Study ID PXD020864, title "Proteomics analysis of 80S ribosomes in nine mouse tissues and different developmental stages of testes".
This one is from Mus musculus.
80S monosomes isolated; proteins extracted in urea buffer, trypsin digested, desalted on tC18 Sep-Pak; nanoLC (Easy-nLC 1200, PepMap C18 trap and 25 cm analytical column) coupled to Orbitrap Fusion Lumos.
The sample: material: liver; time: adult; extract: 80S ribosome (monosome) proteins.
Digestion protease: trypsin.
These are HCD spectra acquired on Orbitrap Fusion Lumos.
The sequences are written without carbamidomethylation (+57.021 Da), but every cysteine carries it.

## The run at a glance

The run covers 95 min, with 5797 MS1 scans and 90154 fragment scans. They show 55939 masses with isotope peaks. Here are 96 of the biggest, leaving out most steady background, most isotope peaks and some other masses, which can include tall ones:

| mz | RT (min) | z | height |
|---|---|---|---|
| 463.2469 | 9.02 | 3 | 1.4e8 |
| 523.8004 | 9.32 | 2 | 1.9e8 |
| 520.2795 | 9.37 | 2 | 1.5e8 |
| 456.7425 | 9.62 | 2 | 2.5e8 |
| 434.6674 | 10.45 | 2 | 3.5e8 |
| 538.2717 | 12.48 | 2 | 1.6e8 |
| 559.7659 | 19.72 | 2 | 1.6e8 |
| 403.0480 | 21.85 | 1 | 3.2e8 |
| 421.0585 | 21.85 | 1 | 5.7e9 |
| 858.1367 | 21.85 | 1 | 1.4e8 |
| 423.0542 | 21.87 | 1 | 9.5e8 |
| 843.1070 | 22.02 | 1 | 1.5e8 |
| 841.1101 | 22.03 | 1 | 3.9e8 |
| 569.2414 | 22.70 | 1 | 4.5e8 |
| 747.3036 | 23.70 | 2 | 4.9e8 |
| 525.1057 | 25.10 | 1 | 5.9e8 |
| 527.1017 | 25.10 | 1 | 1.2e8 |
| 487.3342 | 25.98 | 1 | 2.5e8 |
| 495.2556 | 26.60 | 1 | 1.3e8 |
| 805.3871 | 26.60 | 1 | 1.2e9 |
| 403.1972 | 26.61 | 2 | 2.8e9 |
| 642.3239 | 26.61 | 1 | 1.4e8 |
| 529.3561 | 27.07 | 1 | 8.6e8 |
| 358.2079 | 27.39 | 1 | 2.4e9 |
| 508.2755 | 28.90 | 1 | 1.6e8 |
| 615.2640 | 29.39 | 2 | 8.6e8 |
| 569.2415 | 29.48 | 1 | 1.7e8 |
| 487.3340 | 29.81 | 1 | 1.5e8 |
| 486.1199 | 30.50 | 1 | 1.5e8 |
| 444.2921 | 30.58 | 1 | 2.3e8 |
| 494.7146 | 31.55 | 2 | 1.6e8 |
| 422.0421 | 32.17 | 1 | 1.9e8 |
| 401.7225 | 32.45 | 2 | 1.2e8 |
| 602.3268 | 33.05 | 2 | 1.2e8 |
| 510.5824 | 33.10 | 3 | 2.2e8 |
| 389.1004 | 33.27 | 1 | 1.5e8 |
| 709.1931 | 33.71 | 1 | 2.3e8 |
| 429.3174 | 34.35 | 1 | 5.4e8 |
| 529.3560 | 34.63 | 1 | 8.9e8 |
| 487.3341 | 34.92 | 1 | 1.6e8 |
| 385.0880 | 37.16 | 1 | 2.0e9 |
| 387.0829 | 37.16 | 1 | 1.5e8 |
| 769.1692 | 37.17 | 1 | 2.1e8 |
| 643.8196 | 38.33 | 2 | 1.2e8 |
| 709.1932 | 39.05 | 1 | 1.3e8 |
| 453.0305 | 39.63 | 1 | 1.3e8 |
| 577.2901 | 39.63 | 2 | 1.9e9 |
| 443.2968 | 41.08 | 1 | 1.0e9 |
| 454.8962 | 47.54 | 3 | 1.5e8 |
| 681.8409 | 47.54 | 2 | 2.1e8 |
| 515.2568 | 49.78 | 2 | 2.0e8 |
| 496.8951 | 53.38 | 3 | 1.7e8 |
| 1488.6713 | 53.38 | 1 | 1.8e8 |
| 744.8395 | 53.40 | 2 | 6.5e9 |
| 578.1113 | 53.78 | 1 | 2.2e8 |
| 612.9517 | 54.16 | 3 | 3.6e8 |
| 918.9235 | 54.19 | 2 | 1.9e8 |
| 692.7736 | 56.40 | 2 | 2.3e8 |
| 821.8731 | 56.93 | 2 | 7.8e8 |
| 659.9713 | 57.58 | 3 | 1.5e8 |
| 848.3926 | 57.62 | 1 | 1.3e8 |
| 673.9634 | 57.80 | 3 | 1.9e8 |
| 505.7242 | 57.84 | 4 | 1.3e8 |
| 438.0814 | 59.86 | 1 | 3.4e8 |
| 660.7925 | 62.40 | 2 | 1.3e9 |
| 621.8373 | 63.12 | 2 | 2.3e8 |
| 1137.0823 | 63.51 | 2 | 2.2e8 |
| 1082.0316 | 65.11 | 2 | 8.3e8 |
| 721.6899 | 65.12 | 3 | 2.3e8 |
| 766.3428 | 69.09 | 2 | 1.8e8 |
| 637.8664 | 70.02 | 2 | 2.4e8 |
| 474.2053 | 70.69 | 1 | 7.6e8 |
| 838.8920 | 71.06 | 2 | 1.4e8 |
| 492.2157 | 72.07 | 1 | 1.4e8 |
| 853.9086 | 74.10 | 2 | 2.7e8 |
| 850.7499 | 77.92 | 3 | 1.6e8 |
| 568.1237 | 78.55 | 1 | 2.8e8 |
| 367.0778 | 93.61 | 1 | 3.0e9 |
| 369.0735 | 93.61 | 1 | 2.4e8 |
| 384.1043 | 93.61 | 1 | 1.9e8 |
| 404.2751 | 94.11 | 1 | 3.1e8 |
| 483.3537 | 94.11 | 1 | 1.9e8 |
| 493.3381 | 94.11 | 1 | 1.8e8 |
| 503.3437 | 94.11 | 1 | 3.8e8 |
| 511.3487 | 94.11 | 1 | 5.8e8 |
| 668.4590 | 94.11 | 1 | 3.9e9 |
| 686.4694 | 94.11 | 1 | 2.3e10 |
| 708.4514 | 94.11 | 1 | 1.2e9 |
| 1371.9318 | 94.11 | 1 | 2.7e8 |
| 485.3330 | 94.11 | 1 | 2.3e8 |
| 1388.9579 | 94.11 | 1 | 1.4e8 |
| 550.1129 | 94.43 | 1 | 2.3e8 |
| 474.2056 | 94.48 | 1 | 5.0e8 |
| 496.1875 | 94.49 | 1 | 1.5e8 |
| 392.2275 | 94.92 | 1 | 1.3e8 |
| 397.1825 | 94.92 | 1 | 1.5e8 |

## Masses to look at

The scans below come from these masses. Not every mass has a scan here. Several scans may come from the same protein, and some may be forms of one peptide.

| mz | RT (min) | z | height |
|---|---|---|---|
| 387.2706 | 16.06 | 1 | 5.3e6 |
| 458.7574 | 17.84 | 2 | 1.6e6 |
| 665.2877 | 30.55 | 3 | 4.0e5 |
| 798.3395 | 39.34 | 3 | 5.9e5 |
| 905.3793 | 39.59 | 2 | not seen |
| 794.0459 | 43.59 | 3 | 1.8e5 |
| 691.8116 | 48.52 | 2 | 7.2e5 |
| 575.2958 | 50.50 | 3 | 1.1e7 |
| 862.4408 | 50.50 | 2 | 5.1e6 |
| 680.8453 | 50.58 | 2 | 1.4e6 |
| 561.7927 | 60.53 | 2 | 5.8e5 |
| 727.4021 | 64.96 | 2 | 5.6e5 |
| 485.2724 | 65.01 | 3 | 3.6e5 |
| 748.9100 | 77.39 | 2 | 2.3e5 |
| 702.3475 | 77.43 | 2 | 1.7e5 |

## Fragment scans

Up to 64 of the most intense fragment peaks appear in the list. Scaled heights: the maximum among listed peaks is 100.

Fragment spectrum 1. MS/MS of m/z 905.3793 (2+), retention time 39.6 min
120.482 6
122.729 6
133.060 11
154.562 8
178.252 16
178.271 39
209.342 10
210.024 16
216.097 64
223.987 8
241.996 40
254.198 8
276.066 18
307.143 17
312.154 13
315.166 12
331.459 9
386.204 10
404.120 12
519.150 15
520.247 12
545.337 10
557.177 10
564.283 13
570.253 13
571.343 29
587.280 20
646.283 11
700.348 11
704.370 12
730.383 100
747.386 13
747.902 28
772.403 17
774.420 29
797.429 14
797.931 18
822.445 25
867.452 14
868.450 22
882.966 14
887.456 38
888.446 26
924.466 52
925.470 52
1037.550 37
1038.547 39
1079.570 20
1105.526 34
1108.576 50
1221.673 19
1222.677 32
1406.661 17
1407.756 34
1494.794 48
Identified fragments:
y2 +CK 307.143
y4 +KE 564.283
y6 +PI 774.420
y9 +SDE 1105.526
b2 +DC 276.066
b3 +Q 404.120
b4 +D 519.150
Proposed sequence: DCQDWSDEPIKECK
Conf.: 0.90
Not ruled out: none in contention
From: Low-density lipoprotein receptor (Ldlr, P35951)
Probably mixed in: TNVSGGAIALGHPLGGSGSR, 2+, precursor 904.48. Ions: b2 216.097, b3 315.166, y6 520.247, b7 587.280, y8 730.383, y10 924.466, y11 1037.550, y13 1221.673

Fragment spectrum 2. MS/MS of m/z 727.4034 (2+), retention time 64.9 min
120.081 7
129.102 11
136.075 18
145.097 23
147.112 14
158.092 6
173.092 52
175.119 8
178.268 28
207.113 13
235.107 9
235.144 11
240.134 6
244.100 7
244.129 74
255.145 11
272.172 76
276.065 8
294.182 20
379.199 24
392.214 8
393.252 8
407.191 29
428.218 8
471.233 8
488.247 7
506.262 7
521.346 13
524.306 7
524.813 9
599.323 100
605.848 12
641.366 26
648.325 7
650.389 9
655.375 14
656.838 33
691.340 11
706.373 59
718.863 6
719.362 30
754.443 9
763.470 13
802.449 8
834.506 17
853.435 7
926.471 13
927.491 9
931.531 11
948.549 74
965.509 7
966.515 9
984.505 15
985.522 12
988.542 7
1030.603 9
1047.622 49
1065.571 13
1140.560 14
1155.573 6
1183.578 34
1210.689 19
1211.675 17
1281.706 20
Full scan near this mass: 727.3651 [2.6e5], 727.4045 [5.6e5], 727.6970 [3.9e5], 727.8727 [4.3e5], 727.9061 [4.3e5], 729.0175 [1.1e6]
Identified fragments:
y1 +K 147.112
y2 +F 294.182
y3 +V 393.252
y4 +K 521.346
y5 +E 650.389
y6 +I 763.470
y7 +A 834.506
y8 +N 948.549
y9 +V 1047.622
y9²⁺ 524.306
y10 +Y 1210.689
y10²⁺ 605.848
y11 +A 1281.706
y11²⁺ 641.366
b2 +TA 173.092
b3 +A 244.129
b4 +Y 407.191
b5 +V 506.262
b7 +NA 691.340
y1-H2O 129.102
y8-NH3 931.531
y9-NH3 1030.603
b5-H2O 488.247
a2 145.097
a4 379.199
AY-CO internal 207.113
AY internal 235.107
immonium F 120.081
immonium Y 136.075
Proposed sequence: TAAYVNAIEKVFK
Conf.: 0.99
Not ruled out: none in contention
From: Glutamate dehydrogenase 1, mitochondrial (Glud1, P26443)

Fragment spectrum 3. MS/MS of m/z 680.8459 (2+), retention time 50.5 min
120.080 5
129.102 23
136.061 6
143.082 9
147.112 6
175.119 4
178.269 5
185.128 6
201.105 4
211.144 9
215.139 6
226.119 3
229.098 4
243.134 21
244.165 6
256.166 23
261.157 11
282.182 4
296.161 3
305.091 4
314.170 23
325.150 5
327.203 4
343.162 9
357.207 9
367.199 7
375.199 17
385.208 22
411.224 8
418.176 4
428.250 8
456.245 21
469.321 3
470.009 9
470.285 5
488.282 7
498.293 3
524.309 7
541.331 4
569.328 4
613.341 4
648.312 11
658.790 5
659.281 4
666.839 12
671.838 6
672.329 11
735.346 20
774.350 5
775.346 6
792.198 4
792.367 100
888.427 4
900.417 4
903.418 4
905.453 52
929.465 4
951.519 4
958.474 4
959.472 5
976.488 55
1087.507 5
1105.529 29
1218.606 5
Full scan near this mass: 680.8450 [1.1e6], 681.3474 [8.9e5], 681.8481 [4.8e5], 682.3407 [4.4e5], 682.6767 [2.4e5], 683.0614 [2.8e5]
Identified fragments:
y1 +K 147.112
y2 +N 261.157
y3 +N 375.199
y4 +L 488.282
y5 +C 648.312
y6 +S 735.346
y7 +G 792.367
y8 +L 905.453
y9 +A 976.488
y10 +E 1105.529
y11 +L 1218.606
b2 +AA 143.082
b3 +L 256.166
b4 +E 385.208
b5 +A 456.245
b6 +L 569.328
y1-H2O 129.102
y7-H2O 774.350
y7-NH3 775.346
y8-NH3 888.427
y9-H2O 958.474
y9-NH3 959.472
b4-H2O 367.199
a5 428.250
a6 541.331
parent-H2O²⁺ 671.838
parent-NH3²⁺ 672.329
AL internal 185.128
LE-CO internal 215.139
LE internal 243.134
ALE-H2O internal 296.161
GSC internal 305.091
ALE internal 314.170
LGSC internal 418.176
Proposed sequence: AALEALGSCLNNK
Conf.: 0.99
Not ruled out: none in contention
From: Serine hydroxymethyltransferase, mitochondrial (Shmt2, Q9CZN7)

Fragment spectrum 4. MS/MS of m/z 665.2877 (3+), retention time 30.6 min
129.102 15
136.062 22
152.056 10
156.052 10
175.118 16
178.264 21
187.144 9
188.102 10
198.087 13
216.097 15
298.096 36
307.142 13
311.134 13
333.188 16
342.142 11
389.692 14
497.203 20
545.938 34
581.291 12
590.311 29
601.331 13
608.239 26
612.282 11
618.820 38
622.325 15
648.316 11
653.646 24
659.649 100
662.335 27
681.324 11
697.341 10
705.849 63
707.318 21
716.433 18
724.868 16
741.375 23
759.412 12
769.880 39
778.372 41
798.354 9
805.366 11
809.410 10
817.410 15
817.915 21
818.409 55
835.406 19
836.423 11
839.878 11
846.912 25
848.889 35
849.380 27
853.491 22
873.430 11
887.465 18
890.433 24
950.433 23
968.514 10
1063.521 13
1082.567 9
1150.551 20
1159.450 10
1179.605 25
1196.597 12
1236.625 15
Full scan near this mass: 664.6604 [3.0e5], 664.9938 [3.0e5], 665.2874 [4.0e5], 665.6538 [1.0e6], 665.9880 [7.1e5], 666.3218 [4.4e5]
Identified fragments:
y1 +R 175.118
y3 +SA 333.188
y5 +CD 608.239
y6 +V 707.318
y7 +K 835.406
y8 +D 950.433
y9 +L 1063.521
y10 +S 1150.551
y14²⁺ 805.366
y15²⁺ +S 848.889
b2 +CH 298.096
b10 1159.450
y4-NH3²⁺ 216.097
y15-H2O²⁺ 839.878
Proposed sequence: CHSGECISLDKVCDSAR
Conf.: 0.99
Not ruled out: none in contention
From: Low-density lipoprotein receptor (Ldlr, P35951)
Probably mixed in: QSSGPGASSGPGGDHSELIVR, 3+, precursor 665.65. Ions: y6 716.433, y7 853.491, y8 968.514, y11 1179.605, y12 1236.625

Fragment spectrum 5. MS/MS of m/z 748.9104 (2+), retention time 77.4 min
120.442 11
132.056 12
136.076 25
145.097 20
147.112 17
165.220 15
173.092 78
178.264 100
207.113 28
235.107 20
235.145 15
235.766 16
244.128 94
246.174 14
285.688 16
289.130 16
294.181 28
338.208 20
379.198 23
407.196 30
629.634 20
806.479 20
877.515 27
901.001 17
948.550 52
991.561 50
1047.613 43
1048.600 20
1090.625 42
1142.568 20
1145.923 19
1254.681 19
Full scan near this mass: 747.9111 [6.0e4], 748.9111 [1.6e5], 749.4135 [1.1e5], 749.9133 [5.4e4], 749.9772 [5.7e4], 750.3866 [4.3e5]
Relative to scan 2, the neutral mass is about 43.01 Da heavier. Shared peaks include scan 2's b2, b3, b4, y1 and y2. Shifted by that mass: scan 2's y6 to 806.479, y7 to 877.515, y8 to 991.561, y9 to 1090.625.
Identified fragments:
y1 +K 147.112
y2 +F 294.181
y6 806.479
y7 +A 877.515
y8 +N 991.561
y9 +V 1090.625
b2 +TA 173.092
b3 +A 244.128
b4 +Y 407.196
a2 145.097
a4 379.198
AY-CO internal 207.113
AY internal 235.107
immonium Y 136.076
Proposed sequence: TAAYVNAIEK(+43.01)VFK
Conf.: 0.85
Not ruled out: none of these (prob. 0.15)
From: Glutamate dehydrogenase 1, mitochondrial (Glud1, P26443)

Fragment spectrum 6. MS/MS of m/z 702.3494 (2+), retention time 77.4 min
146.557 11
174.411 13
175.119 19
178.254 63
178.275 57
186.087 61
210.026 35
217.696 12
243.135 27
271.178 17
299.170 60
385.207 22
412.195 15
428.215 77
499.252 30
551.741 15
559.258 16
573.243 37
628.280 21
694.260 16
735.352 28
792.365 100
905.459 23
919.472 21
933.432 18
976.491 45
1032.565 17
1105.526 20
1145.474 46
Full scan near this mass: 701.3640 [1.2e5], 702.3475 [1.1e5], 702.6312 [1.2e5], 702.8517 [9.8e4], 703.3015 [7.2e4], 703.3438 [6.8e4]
Against scan 3, this peptide measures about 43.01 Da heavier. Shared peaks include that scan's y6, y7, y8, y9 and y10. Shifted by that mass: that scan's b2 to 186.087, b3 to 299.170, b4 to 428.215, b5 to 499.252.
Identified fragments:
y6 735.352
y7 +G 792.365
y8 +L 905.459
y9 +A 976.491
y10 +E 1105.526
b2 +(+43.01)-AA 186.087
b3 +L 299.170
b4 +E 428.215
b5 +A 499.252
a3 271.178
LE internal 243.135
ALEA internal 385.207
Proposed sequence: (+43.01)-AALEALGSCLNNK
Conf.: 0.90
Not ruled out: none in contention
From: Serine hydroxymethyltransferase, mitochondrial (Shmt2, Q9CZN7)

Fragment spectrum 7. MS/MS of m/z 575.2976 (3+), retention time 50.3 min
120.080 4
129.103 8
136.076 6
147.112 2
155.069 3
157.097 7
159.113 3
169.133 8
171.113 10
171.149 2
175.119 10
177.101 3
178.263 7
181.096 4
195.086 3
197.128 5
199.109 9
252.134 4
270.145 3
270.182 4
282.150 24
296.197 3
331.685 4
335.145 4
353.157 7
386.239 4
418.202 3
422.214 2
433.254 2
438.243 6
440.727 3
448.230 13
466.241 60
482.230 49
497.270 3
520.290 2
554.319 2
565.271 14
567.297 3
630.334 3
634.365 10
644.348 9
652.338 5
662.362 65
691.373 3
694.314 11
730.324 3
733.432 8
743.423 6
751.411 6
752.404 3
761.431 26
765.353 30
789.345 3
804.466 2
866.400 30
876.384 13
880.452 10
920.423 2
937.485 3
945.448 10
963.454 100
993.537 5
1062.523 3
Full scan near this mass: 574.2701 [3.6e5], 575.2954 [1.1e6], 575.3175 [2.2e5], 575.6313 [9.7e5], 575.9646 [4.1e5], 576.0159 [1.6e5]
Identified fragments:
y1 +R 175.119
y3 +QD 418.202
y4 +F 565.271
y5 +E 694.314
y6 +A 765.353
y7 +T 866.400
y8 +P 963.454
y8²⁺ 482.230
y9 +V 1062.523
b2 +HG 195.086
b4 +GT 353.157
b5 +I 466.241
b6²⁺ +P 282.150
b7 +V 662.362
b7²⁺ 331.685
b8 +V 761.431
y8-H2O 945.448
b4-H2O 335.145
b5-H2O 448.230
b7-H2O 644.348
b8-H2O 743.423
a5 438.243
a7 634.365
a8 733.432
PV-CO internal 169.133
PT-CO internal 171.113
PT-H2O internal 181.096
PV internal 197.128
PT internal 199.109
PTA-H2O internal 252.134
PTA internal 270.145
PVV internal 296.197
immonium F 120.080
Proposed sequence: HGGTIPVVPTAEFQDR
Conf.: 0.99
Not ruled out: none in contention
From: Glutamate dehydrogenase 1, mitochondrial (Glud1, P26443)

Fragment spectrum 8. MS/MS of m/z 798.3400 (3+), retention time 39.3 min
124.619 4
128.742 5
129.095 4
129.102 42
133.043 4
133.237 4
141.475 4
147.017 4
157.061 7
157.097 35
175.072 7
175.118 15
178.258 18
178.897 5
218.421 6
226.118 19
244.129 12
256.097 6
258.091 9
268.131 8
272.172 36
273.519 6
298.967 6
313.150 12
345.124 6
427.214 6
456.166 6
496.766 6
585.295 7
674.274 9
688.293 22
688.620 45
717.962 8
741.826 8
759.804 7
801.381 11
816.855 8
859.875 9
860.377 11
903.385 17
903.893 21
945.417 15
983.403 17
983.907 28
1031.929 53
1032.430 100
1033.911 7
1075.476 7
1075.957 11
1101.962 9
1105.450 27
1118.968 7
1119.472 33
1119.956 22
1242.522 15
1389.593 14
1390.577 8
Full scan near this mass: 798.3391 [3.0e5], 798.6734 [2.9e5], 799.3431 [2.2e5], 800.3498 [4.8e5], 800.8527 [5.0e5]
Identified fragments:
y1 +R 175.118
y4 +CIH 585.295
y6 +SE 801.381
y8 +GS 945.417
y9 +C 1105.450
y10 +H 1242.522
y11 +F 1389.593
y12²⁺ +E 759.804
y14²⁺ +SL 859.875
y15²⁺ +S 903.385
y16²⁺ +C 983.403
y17²⁺ +P 1031.929
y19²⁺ +SS 1118.968
b2 +GV 157.097
b3 +S 244.129
b3-H2O 226.118
b4-H2O 313.150
b19-H2O²⁺ 1032.430
a2 129.102
SS-H2O internal 157.061
SS internal 175.072
PC internal 258.091
SPC internal 345.124
immonium C(cam) 133.043
y14²⁺ isotope 860.377
y15²⁺ isotope 903.893
y16²⁺ isotope 983.907
Proposed sequence: GVSSPCSSLEFHCGSSECIHR
Conf.: 0.99
Not ruled out: none in contention
From: Low-density lipoprotein receptor (Ldlr, P35951)

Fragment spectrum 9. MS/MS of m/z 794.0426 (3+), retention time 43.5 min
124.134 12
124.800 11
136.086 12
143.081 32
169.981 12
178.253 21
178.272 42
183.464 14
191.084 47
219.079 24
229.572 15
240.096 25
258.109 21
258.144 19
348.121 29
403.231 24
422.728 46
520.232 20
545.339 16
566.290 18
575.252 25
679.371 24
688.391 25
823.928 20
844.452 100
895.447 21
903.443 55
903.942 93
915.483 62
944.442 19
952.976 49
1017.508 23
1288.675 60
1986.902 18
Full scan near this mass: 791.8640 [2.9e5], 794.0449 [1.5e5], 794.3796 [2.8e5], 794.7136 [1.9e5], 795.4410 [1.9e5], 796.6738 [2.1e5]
Identified fragments:
y4 545.339
y7 +PSD 844.452
y7²⁺ 422.728
y8 +A 915.483
y11 +PYI 1288.675
y16²⁺ 903.443
y17²⁺ +V 952.976
b2 +SM 219.079
b3 +E 348.121
b5 +QV 575.252
a2 191.084
EQ-H2O internal 240.096
EQ internal 258.109
y16²⁺ isotope 903.942
Proposed sequence: SMEQVCGGDKPYIAPSDLERK
Conf.: 0.90
Not ruled out: none in contention
From: Atlastin-2 (Atl2, Q6PA06)

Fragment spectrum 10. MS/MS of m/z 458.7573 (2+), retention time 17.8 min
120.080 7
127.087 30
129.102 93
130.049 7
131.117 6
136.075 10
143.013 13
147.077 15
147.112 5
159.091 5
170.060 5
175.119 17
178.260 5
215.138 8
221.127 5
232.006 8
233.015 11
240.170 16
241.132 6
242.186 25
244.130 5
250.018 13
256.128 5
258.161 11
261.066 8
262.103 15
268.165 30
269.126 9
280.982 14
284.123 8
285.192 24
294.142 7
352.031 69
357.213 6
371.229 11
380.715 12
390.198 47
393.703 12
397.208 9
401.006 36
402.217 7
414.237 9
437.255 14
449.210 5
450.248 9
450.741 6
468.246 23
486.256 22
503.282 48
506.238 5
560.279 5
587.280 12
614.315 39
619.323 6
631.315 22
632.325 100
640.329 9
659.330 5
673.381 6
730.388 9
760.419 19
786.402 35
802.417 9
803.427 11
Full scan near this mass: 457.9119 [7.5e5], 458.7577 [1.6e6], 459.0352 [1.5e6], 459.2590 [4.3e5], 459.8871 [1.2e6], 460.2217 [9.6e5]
Identified fragments:
y1 +K 147.112
y6 673.381
b2 +KD 244.130
b3 +I 357.213
b5 +QE 614.315
y1-H2O 129.102
y3-H2O 285.192
y4-H2O 414.237
b4-NH3 468.246
parent-NH3²⁺ 450.248
Proposed sequence: KDIQEGVK
Conf.: 0.60
Not ruled out: none of these (prob. 0.40)
From: Mitochondrial mRNA pseudouridine synthase Rpusd3 (Rpusd3, Q14AI6), if the peptide is right

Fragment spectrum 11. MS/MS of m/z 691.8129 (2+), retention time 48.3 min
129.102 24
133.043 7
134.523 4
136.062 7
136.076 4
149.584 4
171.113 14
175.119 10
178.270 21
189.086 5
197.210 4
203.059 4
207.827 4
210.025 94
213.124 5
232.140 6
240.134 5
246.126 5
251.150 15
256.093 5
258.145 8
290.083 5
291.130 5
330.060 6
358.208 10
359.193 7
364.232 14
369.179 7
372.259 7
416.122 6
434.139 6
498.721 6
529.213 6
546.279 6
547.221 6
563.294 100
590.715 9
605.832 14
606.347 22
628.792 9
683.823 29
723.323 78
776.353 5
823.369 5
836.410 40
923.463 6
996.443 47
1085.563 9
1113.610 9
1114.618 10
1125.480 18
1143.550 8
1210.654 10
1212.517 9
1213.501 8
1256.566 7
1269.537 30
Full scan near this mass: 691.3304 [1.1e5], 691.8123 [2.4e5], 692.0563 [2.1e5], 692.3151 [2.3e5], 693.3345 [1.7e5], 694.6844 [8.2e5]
Identified fragments:
y1 +R 175.119
y5 563.294
y6 +C 723.323
y7 +L 836.410
y8 +C 996.443
y8²⁺ 498.721
y9 +E 1125.480
y10 +S 1212.517
y11 +G 1269.537
b2 +IG 171.113
b3 +S 258.145
b5 +EC 547.221
b3-H2O 240.134
b4-H2O 369.179
b5-H2O 529.213
EC internal 290.083
immonium C(cam) 133.043
Proposed sequence: IGSECLCPSGFR
Conf.: 0.99
Not ruled out: none in contention
From: Low-density lipoprotein receptor (Ldlr, P35951)

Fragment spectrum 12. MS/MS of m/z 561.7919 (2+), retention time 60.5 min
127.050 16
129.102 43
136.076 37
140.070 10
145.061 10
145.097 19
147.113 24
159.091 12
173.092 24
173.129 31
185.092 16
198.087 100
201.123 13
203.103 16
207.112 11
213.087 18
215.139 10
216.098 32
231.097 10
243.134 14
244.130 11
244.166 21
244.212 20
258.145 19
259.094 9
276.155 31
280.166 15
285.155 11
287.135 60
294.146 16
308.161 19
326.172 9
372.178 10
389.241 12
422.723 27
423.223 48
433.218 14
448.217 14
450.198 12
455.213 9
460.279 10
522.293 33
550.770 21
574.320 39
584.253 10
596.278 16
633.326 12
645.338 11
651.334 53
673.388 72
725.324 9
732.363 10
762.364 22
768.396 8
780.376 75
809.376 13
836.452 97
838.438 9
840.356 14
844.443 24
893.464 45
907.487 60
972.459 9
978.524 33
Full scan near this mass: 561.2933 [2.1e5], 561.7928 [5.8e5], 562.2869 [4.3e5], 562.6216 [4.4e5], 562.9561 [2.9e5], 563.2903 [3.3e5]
Identified fragments:
y1 +K 147.113
y2 +E 276.155
y3 +I 389.241
y4 +A 460.279
y5 +N 574.320
y6 +V 673.388
y7 +Y 836.452
y8 +A 907.487
y9 +A 978.524
b1 +(+43.01)-T 145.061
b2 +A 216.098
b3 +A 287.135
b4 +Y 450.198
y1-H2O 129.102
y2-H2O 258.145
b2-H2O 198.087
IE-CO internal 215.139
IE internal 243.134
VNA internal 285.155
AYVN internal 448.217
immonium Y 136.076
Proposed sequence: (+43.01)-TAAYVNAIEK
Conf.: 0.90
Not ruled out: none in contention
From: Glutamate dehydrogenase 1, mitochondrial (Glud1, P26443)

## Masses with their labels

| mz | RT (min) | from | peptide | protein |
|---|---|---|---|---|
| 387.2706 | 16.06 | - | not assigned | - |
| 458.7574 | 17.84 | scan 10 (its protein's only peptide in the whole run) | KDIQEGVK (uncertain) | Rpusd3, if the peptide is right (rests on one peptide) |
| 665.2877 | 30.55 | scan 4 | CHSGECISLDKVCDSAR | Ldlr |
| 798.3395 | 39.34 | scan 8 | GVSSPCSSLEFHCGSSECIHR | Ldlr |
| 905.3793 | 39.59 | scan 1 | DCQDWSDEPIKECK | Ldlr |
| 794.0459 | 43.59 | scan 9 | SMEQVCGGDKPYIAPSDLERK | Atl2 |
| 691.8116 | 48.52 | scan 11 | IGSECLCPSGFR | Ldlr |
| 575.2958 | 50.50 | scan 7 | HGGTIPVVPTAEFQDR | Glud1 |
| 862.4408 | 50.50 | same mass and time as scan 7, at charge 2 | HGGTIPVVPTAEFQDR | Glud1 |
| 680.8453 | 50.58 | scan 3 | AALEALGSCLNNK | Shmt2 |
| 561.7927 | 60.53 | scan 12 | (+43.01)-TAAYVNAIEK | Glud1 |
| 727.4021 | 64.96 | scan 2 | TAAYVNAIEKVFK | Glud1 |
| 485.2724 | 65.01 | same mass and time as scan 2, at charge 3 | TAAYVNAIEKVFK | Glud1 |
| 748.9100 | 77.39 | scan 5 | TAAYVNAIEK(+43.01)VFK | Glud1 |
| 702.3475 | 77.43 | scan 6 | (+43.01)-AALEALGSCLNNK | Shmt2 |

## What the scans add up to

- Scans 1, 4, 8 and 11: 4 peptides of Low-density lipoprotein receptor (Ldlr, P35951). These scans cover residues 193-213, 285-315 and 335-346 of its 862 residues.
- Scans 2, 5, 7 and 12: 3 peptides of Glutamate dehydrogenase 1, mitochondrial (Glud1, P26443). These scans cover residues 481-496 and 536-548 of its 558 residues.